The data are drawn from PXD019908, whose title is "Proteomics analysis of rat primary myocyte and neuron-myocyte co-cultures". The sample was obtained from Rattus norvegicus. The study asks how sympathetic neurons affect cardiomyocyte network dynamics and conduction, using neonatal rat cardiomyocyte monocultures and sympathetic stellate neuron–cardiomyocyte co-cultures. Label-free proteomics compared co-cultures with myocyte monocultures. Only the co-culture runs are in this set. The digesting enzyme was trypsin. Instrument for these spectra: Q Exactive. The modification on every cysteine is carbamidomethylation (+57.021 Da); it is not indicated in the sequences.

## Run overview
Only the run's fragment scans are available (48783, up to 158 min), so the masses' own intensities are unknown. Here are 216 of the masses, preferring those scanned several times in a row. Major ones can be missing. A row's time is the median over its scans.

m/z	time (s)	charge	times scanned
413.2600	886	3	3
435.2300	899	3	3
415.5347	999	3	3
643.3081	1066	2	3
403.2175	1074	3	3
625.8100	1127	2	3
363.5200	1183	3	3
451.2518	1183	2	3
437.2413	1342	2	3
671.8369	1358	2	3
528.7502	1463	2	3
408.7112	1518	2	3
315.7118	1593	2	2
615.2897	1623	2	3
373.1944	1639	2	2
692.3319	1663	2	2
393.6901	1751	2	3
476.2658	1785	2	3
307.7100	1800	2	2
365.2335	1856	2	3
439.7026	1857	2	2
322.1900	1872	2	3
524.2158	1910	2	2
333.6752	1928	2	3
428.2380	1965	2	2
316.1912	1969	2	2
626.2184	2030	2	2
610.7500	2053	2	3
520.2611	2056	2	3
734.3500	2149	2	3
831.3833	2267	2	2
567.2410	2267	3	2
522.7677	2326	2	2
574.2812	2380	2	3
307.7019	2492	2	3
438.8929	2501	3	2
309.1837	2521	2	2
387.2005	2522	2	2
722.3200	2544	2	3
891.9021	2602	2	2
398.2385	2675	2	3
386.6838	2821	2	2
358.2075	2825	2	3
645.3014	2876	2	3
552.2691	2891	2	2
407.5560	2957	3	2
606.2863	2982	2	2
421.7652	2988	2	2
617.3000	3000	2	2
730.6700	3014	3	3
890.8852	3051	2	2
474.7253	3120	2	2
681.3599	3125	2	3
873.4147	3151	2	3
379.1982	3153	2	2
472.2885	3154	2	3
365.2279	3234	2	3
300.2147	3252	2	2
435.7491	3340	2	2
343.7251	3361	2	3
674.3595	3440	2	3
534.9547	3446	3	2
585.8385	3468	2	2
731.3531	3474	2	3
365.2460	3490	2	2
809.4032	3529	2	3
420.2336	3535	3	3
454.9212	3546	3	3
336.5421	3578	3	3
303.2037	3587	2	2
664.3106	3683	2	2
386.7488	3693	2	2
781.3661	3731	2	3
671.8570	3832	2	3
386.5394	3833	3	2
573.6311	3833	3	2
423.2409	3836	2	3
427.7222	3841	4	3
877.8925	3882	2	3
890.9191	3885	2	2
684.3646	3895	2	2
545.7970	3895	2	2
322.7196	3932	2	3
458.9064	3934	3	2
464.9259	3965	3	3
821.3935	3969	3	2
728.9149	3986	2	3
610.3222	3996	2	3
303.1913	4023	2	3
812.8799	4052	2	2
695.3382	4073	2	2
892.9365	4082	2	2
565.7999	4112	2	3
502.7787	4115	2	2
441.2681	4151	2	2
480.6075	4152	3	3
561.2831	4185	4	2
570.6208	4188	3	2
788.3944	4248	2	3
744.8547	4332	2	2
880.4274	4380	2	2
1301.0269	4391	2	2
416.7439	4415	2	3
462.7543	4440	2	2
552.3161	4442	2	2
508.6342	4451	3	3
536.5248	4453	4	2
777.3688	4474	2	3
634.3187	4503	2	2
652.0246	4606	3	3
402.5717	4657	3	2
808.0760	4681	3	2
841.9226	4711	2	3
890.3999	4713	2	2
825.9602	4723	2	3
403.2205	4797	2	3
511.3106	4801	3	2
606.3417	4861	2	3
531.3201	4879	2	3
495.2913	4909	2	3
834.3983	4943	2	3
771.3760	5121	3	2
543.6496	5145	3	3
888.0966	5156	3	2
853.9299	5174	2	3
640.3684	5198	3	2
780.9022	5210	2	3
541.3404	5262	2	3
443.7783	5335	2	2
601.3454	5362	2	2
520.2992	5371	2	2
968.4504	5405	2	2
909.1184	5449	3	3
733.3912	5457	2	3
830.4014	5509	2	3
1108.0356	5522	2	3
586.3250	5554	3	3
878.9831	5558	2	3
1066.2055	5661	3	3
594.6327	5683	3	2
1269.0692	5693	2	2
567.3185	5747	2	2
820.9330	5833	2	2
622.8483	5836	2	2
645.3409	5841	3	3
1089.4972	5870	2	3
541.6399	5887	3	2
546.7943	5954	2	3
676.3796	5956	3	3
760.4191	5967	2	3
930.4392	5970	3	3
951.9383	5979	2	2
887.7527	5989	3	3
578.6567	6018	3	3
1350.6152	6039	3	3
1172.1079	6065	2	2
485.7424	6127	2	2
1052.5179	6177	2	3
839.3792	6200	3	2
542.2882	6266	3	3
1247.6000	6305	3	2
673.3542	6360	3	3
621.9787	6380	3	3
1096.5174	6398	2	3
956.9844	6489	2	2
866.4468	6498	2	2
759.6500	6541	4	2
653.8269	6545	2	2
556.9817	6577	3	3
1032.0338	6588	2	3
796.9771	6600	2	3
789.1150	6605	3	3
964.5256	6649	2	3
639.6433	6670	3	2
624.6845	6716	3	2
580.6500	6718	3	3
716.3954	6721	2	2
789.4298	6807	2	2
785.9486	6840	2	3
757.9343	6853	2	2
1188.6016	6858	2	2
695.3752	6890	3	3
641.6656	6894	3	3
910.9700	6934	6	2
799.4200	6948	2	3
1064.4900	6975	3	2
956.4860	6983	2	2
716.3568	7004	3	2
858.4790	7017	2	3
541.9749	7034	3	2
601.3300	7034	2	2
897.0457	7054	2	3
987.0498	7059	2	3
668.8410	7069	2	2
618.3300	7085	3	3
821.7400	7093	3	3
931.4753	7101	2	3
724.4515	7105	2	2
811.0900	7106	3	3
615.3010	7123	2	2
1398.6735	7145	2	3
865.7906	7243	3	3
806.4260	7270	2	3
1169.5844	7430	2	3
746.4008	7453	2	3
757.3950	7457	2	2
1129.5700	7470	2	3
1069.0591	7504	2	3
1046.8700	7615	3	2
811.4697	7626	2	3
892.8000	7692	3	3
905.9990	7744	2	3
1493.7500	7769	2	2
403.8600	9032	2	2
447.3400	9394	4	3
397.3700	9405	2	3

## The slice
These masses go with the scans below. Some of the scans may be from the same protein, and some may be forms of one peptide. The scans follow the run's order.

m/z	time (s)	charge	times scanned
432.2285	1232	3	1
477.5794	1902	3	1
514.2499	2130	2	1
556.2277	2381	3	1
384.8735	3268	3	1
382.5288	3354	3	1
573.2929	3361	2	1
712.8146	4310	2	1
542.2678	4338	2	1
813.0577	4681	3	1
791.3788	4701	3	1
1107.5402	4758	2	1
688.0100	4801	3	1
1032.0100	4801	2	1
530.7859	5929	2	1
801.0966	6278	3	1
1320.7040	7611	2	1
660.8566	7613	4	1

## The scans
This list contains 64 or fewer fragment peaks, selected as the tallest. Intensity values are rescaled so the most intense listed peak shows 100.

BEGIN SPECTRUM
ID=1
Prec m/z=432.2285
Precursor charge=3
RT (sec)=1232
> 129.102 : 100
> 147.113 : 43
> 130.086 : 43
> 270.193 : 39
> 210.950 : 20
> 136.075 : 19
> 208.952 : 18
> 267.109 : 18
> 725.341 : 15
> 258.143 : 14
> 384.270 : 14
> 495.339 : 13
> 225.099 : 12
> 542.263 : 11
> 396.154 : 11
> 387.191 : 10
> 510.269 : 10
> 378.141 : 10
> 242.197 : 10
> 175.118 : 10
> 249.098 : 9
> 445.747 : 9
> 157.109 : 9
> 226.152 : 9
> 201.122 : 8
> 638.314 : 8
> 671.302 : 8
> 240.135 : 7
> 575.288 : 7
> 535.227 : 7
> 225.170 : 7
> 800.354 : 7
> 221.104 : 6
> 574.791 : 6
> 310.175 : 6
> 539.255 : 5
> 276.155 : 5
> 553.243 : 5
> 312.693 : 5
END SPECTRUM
Suggested sequence: RLPKEEHEEK (confidence 99%)
Protein: SEC24 homolog D, COPII coat complex component (ENSRNOG00000070921, A0A8I6AII2)
Ion assignments:
mz,ion
129.10,y1-H2O
130.09,y1-NH3
147.11,y1
175.12,b3-H2O 2+
242.20,a2
249.10,EH-H2O internal
258.14,y2-H2O
267.11,EH internal
270.19,b2
276.16,y2
312.69,b5 2+
378.14,EEH-H2O internal
387.19,y3-H2O
396.15,EEH internal
445.75,b7 2+
495.34,b4
510.27,b8 2+
542.26,y4
574.79,b9 2+
575.29,b9 2+ isotope
671.30,y5
800.35,y6

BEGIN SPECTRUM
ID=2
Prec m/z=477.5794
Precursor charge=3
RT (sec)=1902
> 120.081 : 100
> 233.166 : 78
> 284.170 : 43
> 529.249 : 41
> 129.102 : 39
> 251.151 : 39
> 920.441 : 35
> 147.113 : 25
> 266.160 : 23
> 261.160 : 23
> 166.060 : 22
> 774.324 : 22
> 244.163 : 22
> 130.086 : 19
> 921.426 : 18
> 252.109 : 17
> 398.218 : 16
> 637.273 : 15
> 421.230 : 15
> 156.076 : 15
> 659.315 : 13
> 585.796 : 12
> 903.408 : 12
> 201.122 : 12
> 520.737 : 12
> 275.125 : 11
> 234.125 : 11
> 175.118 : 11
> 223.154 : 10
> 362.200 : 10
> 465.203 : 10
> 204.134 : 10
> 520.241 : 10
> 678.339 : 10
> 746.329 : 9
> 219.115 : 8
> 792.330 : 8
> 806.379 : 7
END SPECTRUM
Suggested sequence: LFIHNQEQHHK (confidence 99%)
Protein: Procollagen-lysine,2-oxoglutarate 5-dioxygenase 1 (Plod1, Q63321)
Ion assignments:
mz,ion
120.08,imm. F
129.10,y1-H2O
130.09,y1-NH3
147.11,y1
223.15,IH-CO internal
233.17,a2
251.15,IH internal
252.11,HN internal
261.16,b2
266.16,y2-H2O
275.13,HH internal
284.17,y2
398.22,FIH internal
421.23,y3
520.24,y8-H2O 2+
520.74,y8-NH3 2+
529.25,y8 2+
585.80,y9 2+
659.32,y10 2+
678.34,y5
806.38,y6
903.41,y7-NH3
920.44,y7

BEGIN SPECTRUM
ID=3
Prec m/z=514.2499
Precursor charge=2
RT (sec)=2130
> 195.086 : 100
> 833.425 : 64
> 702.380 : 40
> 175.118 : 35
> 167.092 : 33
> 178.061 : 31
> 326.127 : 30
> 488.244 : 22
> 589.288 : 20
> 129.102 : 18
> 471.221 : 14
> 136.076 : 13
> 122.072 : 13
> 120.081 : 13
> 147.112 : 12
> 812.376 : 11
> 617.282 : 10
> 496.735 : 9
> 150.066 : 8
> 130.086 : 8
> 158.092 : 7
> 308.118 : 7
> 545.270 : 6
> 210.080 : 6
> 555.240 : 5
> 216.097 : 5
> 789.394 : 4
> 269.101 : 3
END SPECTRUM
Suggested sequence: GHMLTPSER (confidence 99%)
Protein: Propionyl-CoA carboxylase alpha chain, mitochondrial (Pcca, P14882)
Ion assignments:
mz,ion
158.09,y1-NH3
167.09,a2
175.12,y1
195.09,b2
308.12,b3-H2O
326.13,b3
471.22,y4-NH3
488.24,y4
589.29,y5
702.38,y6

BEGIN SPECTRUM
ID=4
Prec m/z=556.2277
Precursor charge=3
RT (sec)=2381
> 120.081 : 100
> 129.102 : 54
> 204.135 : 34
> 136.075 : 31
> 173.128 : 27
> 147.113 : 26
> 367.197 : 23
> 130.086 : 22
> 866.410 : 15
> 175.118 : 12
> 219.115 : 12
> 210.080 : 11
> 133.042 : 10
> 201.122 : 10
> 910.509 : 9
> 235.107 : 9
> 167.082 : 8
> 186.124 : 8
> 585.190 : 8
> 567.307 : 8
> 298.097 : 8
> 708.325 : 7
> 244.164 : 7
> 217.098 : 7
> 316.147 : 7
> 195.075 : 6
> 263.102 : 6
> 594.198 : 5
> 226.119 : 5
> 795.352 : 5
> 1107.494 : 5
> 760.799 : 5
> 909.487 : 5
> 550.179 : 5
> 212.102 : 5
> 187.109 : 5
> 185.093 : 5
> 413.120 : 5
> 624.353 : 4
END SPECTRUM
Suggested sequence: FDCHHCNESLYGK (confidence 99%)
Protein: Four and a half LIM domains protein 2 (Fhl2, O35115)
Ion assignments:
mz,ion
120.08,imm. F
129.10,y1-H2O
130.09,y1-NH3
133.04,imm. C(cam)
136.08,imm. Y
147.11,y1
173.13,SL-CO internal
186.12,y2-H2O
187.11,y2-NH3
201.12,SL internal
204.14,y2
235.11,a2
263.10,b2
298.10,CH internal
367.20,y3
413.12,DCH internal
550.18,DCHH internal
567.31,y5
585.19,b9-H2O 2+
594.20,b9 2+
760.80,b12 2+
1107.49,y9

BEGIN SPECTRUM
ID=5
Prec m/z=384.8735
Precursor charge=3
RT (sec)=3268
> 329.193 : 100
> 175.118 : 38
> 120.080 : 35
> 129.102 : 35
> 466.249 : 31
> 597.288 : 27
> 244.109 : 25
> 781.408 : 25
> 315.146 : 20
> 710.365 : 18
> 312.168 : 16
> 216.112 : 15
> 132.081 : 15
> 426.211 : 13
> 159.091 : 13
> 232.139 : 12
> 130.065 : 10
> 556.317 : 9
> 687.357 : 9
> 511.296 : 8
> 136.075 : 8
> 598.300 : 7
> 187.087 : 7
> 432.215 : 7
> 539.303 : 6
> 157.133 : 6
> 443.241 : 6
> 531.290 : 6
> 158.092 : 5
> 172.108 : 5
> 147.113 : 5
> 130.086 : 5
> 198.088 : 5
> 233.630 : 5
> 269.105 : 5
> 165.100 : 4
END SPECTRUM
Suggested sequence: KGWALMHPGR (confidence 99%)
Protein: Procollagen-lysine,2-oxoglutarate 5-dioxygenase 1 (Plod1, Q63321)
Ion assignments:
mz,ion
158.09,y1-NH3
159.09,imm. W
165.10,y3 2+
175.12,y1
232.14,y2
233.63,y4 2+
269.11,MH internal
312.17,y3-NH3
315.15,GWA internal
329.19,y3
426.21,b4-NH3
443.24,b4
466.25,y4
539.30,b5-NH3
556.32,b5
597.29,y5
687.36,b6
710.37,y6
781.41,y7

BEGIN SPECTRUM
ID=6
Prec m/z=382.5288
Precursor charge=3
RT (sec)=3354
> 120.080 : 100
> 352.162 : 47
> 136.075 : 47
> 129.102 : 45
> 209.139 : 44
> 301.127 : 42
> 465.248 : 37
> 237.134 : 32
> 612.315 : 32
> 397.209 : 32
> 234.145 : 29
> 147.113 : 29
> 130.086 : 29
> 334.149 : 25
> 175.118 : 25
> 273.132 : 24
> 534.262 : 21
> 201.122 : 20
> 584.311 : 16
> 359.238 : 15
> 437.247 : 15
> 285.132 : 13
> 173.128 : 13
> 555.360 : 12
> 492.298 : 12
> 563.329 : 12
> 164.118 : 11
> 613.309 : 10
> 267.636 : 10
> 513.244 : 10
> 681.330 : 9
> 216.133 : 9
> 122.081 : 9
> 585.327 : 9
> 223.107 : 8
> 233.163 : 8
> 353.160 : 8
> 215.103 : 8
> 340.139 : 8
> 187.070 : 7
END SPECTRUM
Suggested sequence: HVDLFHYSK (confidence 99%)
Protein: Procollagen-lysine,2-oxoglutarate 5-dioxygenase 1 (Plod1, Q63321)
Ion assignments:
mz,ion
120.08,imm. F
129.10,y1-H2O
130.09,y1-NH3
136.08,imm. Y
147.11,y1
209.14,a2
215.10,VD internal
216.13,y2-H2O
234.15,y2
237.13,b2
267.64,y4 2+
285.13,FH internal
301.13,HY internal
334.15,b3-H2O
352.16,b3
397.21,y3
437.25,a4
465.25,b4
513.24,DLFH internal
534.26,y4
612.32,b5
681.33,y5

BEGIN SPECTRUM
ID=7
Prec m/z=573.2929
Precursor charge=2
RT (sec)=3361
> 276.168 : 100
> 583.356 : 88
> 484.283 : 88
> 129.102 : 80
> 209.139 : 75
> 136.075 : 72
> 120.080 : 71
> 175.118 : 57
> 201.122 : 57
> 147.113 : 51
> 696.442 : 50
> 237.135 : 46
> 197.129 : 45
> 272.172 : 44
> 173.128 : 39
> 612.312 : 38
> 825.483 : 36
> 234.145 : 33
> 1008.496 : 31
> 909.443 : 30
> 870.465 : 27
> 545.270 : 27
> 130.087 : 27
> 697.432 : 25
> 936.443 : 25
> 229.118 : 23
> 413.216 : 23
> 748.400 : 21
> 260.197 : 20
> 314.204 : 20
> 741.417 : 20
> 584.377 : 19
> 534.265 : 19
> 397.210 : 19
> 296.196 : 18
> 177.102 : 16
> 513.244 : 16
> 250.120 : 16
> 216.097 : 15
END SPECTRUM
The same neutral mass as scan 6, at another charge and at about the same time. Shared peaks include that scan's b2, b5, y1, y2, y3 and y4.
Suggested sequence: HVDLFHYSK (confidence 90%)
Protein: Procollagen-lysine,2-oxoglutarate 5-dioxygenase 1 (Plod1, Q63321)
Ion assignments:
mz,ion
120.08,imm. F
129.10,y1-H2O
130.09,y1-NH3
136.08,imm. Y
147.11,y1
209.14,a2
234.15,y2
237.14,b2
397.21,y3
513.24,DLFH internal
534.27,y4
612.31,b5
909.44,y7
1008.50,y8

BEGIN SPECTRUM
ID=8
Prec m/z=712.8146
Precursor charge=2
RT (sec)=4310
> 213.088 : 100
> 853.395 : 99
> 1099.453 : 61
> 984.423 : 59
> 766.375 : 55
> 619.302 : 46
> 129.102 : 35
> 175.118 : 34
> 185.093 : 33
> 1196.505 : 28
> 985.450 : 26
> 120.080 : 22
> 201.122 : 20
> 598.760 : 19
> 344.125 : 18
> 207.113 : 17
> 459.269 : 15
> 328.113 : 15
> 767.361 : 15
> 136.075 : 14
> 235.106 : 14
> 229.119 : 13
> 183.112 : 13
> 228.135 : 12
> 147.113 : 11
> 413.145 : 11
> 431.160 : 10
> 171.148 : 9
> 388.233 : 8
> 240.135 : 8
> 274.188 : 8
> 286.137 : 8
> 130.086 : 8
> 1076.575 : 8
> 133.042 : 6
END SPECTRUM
Suggested sequence: LDPDMSFCANVR (confidence 99%)
Protein: Procollagen-lysine,2-oxoglutarate 5-dioxygenase 1 (Plod1, Q63321)
Ion assignments:
mz,ion
120.08,imm. F
133.04,imm. C(cam)
175.12,y1
185.09,DP-CO internal
201.12,a2
207.11,SF-CO internal
213.09,DP internal
229.12,b2
235.11,SF internal
274.19,y2
328.11,DPD internal
344.13,PDM internal
388.23,y3
431.16,PDMS internal
459.27,y4
598.76,y10 2+
619.30,y5
766.38,y6
853.40,y7
984.42,y8
1099.45,y9
1196.51,y10

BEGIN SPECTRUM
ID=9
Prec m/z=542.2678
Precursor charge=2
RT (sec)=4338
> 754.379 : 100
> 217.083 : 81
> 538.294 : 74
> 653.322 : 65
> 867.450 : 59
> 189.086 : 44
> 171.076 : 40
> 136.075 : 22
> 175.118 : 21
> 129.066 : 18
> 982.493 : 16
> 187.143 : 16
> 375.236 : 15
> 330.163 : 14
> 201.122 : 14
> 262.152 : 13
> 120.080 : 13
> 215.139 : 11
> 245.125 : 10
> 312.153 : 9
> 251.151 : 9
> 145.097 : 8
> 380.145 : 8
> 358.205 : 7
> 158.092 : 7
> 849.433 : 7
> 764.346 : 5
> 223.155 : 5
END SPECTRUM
Suggested sequence: TDLTDYLSR (confidence 99%)
Protein: Cytochrome b-c1 complex subunit 1, mitochondrial (Uqcrc1, Q68FY0)
Ion assignments:
mz,ion
136.08,imm. Y
158.09,y1-NH3
175.12,y1
187.14,LT-CO internal
189.09,a2
201.12,LS internal
215.14,LT internal
217.08,b2
245.13,y2-NH3
262.15,y2
312.15,b3-H2O
330.16,b3
358.21,y3-NH3
375.24,y3
380.15,TDY internal
538.29,y4
653.32,y5
754.38,y6
849.43,y7-H2O
867.45,y7
982.49,y8

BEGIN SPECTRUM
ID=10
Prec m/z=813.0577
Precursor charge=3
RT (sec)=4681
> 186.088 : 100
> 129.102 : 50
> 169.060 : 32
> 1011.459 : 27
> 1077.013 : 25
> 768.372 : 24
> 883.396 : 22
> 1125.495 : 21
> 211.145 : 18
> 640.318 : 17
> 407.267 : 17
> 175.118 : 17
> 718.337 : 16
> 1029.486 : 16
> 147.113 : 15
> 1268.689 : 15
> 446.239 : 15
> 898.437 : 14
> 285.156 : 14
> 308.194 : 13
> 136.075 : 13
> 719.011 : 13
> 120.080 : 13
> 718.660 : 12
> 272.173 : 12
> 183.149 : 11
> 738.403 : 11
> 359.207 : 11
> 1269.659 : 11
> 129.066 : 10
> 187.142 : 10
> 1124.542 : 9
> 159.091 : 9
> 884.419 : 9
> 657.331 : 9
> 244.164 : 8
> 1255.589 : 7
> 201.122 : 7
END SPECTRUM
Suggested sequence: GQVPPLVTTECMIQDQGHSSPR (confidence 99%)
Protein: SEC24 homolog D, COPII coat complex component (ENSRNOG00000070921, A0A8I6AII2)
Ion assignments:
mz,ion
169.06,b2-NH3
175.12,y1
183.15,PL-CO internal
186.09,b2
201.12,VT internal
211.15,PL internal
272.17,y2
285.16,b3
359.21,y3
407.27,VPPL internal
446.24,y4
640.32,y6
768.37,y7
883.40,y8
1011.46,y9
1077.01,y19 2+
1124.54,y10
1255.59,y11

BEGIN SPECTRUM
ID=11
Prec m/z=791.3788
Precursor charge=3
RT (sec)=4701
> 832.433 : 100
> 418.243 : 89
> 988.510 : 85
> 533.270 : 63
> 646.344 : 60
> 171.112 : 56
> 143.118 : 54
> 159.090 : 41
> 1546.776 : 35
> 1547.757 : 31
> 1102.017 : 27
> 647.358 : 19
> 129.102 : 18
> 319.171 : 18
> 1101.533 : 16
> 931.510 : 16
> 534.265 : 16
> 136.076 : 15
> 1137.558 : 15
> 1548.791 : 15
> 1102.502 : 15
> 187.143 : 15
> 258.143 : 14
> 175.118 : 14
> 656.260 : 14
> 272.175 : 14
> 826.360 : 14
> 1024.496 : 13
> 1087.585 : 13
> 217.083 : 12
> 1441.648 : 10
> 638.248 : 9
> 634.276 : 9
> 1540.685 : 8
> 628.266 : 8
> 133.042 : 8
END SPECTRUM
Suggested sequence: VASEQSSHPTCTVGVWIDVGSR (confidence 99%)
Protein: Cytochrome b-c1 complex subunit 1, mitochondrial (Uqcrc1, Q68FY0)
Ion assignments:
mz,ion
133.04,imm. C(cam)
143.12,a2
159.09,imm. W
171.11,b2
175.12,y1
217.08,SE internal
258.14,b3
319.17,y3
418.24,y4
533.27,y5
634.28,b12-H2O 2+
646.34,y6
826.36,b8
832.43,y7
931.51,y8
988.51,y9
1087.59,y10
1101.53,y20 2+
1441.65,b14
1540.69,b15
1546.78,y14

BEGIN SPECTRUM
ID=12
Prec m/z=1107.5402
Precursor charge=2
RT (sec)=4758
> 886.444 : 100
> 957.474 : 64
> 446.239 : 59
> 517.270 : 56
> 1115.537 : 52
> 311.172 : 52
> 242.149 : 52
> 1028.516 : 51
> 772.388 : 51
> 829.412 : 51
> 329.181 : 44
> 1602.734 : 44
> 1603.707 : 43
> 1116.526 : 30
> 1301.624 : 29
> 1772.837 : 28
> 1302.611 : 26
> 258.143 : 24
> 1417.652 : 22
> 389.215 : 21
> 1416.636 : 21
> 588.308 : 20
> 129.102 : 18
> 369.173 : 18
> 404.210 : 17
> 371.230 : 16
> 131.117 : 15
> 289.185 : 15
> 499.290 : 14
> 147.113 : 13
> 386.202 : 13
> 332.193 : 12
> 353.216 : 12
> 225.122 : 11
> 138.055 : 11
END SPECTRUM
Suggested sequence: IQSLGLGEDWSAAGGPSAAGGGQK (confidence 99%)
Protein: Procollagen-lysine,2-oxoglutarate 5-dioxygenase 1 (Plod1, Q63321)
Ion assignments:
mz,ion
129.10,y1-H2O
147.11,y1
225.12,b2-NH3
242.15,b2
258.14,y2-NH3
311.17,b3-H2O
329.18,b3
332.19,y3
371.23,SLGL internal
386.20,QSLG internal
389.22,y4
446.24,y5
499.29,b5
517.27,y6
588.31,y7
772.39,y9
829.41,y10
886.44,y11
957.47,y12
1028.52,y13
1115.54,y14
1301.62,y15
1416.64,y16
1602.73,y18
1772.84,y20

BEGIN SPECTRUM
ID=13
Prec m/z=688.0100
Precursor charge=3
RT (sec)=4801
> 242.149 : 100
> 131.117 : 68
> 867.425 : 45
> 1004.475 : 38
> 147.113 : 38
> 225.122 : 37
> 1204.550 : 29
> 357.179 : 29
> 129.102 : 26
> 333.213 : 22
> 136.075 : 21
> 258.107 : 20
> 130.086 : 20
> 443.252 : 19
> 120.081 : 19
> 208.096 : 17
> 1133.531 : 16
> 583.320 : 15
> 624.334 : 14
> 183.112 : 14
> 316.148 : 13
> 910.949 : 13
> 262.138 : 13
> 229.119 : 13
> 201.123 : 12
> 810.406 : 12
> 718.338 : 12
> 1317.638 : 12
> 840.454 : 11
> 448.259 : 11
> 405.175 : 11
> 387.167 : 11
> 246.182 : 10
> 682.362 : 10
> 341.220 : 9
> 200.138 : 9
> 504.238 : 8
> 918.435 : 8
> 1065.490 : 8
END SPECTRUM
Suggested sequence: LQVEQFLAEHGGEYQSVK (confidence 99%)
Protein: Procollagen-lysine,2-oxoglutarate 5-dioxygenase 1 (Plod1, Q63321)
Ion assignments:
mz,ion
120.08,imm. F
129.10,y1-H2O
130.09,y1-NH3
136.08,imm. Y
147.11,y1
201.12,VE-CO internal
225.12,b2-NH3
229.12,VE internal
242.15,b2
246.18,y2
258.11,EQ internal
333.21,y3
341.22,b3
357.18,QVE internal
387.17,EQF-H2O internal
405.18,EQF internal
624.33,y5
810.41,y7
840.45,b7-H2O
867.43,y8
910.95,y16 2+
1004.48,y9
1133.53,y10
1204.55,y11
1317.64,y12

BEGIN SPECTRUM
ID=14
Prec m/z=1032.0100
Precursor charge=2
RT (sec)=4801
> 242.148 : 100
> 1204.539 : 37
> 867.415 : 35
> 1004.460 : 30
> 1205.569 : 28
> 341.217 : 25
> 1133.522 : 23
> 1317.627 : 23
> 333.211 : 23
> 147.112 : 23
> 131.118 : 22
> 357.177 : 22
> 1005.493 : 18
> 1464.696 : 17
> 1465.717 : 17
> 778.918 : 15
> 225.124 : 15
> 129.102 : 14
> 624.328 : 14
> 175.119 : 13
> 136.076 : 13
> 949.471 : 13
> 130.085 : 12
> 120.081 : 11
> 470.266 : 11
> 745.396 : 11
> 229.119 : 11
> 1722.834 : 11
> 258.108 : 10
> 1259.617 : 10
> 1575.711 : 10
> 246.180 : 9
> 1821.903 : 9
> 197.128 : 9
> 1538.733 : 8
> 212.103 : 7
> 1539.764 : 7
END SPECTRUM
Suggested sequence: LQVEQFLAEHGGEYQSVK as its M+1 isotope (confidence 98%)
Protein: Procollagen-lysine,2-oxoglutarate 5-dioxygenase 1 (Plod1, Q63321)
Ion assignments:
mz,ion
120.08,imm. F
129.10,y1-H2O
130.09,y1-NH3
136.08,imm. Y
147.11,y1
225.12,b2-NH3
242.15,b2
246.18,y2
258.11,EQ internal
333.21,y3
341.22,b3
357.18,QVE internal
470.27,b4
624.33,y5
745.40,b6
867.42,y8
949.47,b17-H2O 2+
1004.46,y9
1133.52,y10
1204.54,y11
1317.63,y12
1464.70,y13
1575.71,y14-NH3

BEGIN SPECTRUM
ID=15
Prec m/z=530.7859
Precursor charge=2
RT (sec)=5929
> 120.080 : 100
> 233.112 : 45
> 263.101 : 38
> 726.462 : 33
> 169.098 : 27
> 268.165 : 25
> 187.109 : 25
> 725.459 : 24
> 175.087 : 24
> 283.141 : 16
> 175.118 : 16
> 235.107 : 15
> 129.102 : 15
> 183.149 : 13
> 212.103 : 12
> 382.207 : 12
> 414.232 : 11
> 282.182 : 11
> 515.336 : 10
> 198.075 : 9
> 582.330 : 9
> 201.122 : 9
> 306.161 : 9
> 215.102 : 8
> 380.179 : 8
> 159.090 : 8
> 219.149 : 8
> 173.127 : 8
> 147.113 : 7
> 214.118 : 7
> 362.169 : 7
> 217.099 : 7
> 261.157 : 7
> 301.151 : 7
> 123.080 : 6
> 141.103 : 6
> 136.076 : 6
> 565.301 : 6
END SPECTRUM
Suggested sequence: LSVNPAVFDV (confidence 99%)
Protein: von Willebrand factor A domain-containing protein 5A (Vwa5a, A0A8I6ACP1)
Ion assignments:
mz,ion
120.08,imm. F
173.13,a2
201.12,b2
215.10,y2-H2O
233.11,y2
268.17,PAV internal
282.18,b3-H2O
283.14,NPA internal
301.15,SVN internal
362.17,y3-H2O
380.18,y3
382.21,VNPA internal
414.23,b4

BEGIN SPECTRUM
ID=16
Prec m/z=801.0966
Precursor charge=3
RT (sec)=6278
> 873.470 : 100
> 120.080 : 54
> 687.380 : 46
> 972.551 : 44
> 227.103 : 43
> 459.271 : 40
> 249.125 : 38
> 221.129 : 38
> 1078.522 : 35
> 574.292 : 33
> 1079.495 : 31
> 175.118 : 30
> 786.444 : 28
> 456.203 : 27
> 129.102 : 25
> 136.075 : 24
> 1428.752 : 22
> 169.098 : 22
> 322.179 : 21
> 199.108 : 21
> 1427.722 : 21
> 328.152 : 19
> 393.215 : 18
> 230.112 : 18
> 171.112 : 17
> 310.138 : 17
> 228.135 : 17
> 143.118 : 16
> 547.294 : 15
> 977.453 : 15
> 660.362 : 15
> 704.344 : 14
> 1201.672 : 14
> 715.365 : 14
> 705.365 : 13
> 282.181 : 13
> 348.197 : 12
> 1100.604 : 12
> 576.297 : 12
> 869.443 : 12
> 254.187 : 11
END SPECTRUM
Suggested sequence: TFVQALQSVPETQVSVLDNGLR (confidence 99%)
Protein: Cytochrome b-c1 complex subunit 1, mitochondrial (Uqcrc1, Q68FY0)
Ion assignments:
mz,ion
120.08,imm. F
143.12,GL-CO internal
171.11,GL internal
175.12,y1
199.11,PE-CO internal
221.13,a2
227.10,PE internal
228.14,VQ internal
230.11,TQ internal
249.13,b2
310.14,PET-H2O internal
328.15,PET internal
348.20,b3
459.27,y4
547.29,b5
574.29,y5
660.36,b6
687.38,y6
705.37,y13-H2O 2+
786.44,y7
873.47,y8
972.55,y9
1100.60,y10
1201.67,y11
1427.72,y13

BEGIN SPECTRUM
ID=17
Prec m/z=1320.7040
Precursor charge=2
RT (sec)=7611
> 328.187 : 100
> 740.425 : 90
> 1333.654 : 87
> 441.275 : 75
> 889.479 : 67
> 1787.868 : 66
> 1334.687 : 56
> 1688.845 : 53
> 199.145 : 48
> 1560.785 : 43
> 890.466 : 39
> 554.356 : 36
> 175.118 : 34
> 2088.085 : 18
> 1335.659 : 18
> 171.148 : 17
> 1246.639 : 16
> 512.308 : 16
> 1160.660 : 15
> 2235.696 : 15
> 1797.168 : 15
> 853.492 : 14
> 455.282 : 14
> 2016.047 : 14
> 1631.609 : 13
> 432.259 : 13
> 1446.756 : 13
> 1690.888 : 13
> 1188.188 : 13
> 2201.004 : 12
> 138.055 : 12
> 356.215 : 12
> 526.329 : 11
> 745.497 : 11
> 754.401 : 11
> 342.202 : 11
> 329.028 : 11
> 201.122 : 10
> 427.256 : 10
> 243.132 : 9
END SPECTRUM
Suggested sequence: VVELLADIVQNISLEDSQIEKER (confidence 99%)
Protein: Cytochrome b-c1 complex subunit 1, mitochondrial (Uqcrc1, Q68FY0)
Ion assignments:
mz,ion
171.15,a2
175.12,y1
199.15,b2
328.19,b3
342.20,VEL internal
427.26,ELLA internal
432.26,y3
441.28,b4
554.36,b5
740.43,b7
853.49,b8
889.48,y7
1246.64,y10
1333.65,y11
1446.76,y12
1560.79,y13
1688.85,y14
2016.05,y17

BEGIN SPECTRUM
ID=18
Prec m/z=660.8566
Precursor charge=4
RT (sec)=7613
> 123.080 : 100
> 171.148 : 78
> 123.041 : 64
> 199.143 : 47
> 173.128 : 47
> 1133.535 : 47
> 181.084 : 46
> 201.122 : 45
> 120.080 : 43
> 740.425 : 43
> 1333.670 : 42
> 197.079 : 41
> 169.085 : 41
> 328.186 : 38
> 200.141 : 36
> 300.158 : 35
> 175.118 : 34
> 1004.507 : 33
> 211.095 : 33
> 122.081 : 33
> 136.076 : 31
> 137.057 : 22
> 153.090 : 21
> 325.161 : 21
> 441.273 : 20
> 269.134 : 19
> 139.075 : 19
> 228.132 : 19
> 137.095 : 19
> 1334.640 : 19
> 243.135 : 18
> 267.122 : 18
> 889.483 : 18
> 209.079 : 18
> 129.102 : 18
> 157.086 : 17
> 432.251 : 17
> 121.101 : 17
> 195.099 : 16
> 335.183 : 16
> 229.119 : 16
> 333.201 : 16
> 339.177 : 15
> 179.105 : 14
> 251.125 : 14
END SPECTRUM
The same neutral mass as scan 17, in a different charge state and at about the same time. The peaks in common include that scan's b2, b3, b4, b7, y1, y3, y7 and y11.
Suggested sequence: VVELLADIVQNISLEDSQIEKER (confidence 90%)
Protein: Cytochrome b-c1 complex subunit 1, mitochondrial (Uqcrc1, Q68FY0)
Ion assignments:
mz,ion
171.15,a2
175.12,y1
199.14,b2
300.16,LAD internal
328.19,b3
432.25,y3
441.27,b4
740.43,b7
889.48,y7
1004.51,y8
1133.54,y9
1333.67,y11

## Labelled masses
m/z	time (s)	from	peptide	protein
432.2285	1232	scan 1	RLPKEEHEEK	SEC24 homolog D, COPII coat complex component (A0A8I6AII2)
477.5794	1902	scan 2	LFIHNQEQHHK	Plod1
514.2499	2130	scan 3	GHMLTPSER	Pcca
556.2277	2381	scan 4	FDCHHCNESLYGK	Fhl2
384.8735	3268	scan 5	KGWALMHPGR	Plod1
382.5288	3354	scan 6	HVDLFHYSK	Plod1
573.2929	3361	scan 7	HVDLFHYSK	Plod1
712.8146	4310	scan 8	LDPDMSFCANVR	Plod1
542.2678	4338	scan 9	TDLTDYLSR	Uqcrc1
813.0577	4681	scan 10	GQVPPLVTTECMIQDQGHSSPR	SEC24 homolog D, COPII coat complex component (A0A8I6AII2)
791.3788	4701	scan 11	VASEQSSHPTCTVGVWIDVGSR	Uqcrc1
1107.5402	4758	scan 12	IQSLGLGEDWSAAGGPSAAGGGQK	Plod1
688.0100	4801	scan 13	LQVEQFLAEHGGEYQSVK	Plod1
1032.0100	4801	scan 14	LQVEQFLAEHGGEYQSVK as its M+1 isotope	Plod1
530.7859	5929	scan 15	LSVNPAVFDV	Vwa5a
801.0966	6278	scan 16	TFVQALQSVPETQVSVLDNGLR	Uqcrc1
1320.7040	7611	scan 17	VVELLADIVQNISLEDSQIEKER	Uqcrc1
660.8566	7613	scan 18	VVELLADIVQNISLEDSQIEKER	Uqcrc1

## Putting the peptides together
- Scans 1 and 10: 2 peptides of SEC24 homolog D, COPII coat complex component (ENSRNOG00000070921, A0A8I6AII2). These scans cover residues 309-330 and 491-500 of its 1052 residues.
- Scans 2, 5, 6, 7, 8, 12, 13 and 14: 6 peptides of Procollagen-lysine,2-oxoglutarate 5-dioxygenase 1 (Plod1, Q63321). These scans cover residues 55-78, 321-349, 469-489 and 695-704 of its 728 residues.
- Scans 9, 11, 16, 17 and 18: 4 peptides of Cytochrome b-c1 complex subunit 1, mitochondrial (Uqcrc1, Q68FY0). These scans cover residues 37-80, 143-165 and 214-222 of its 480 residues.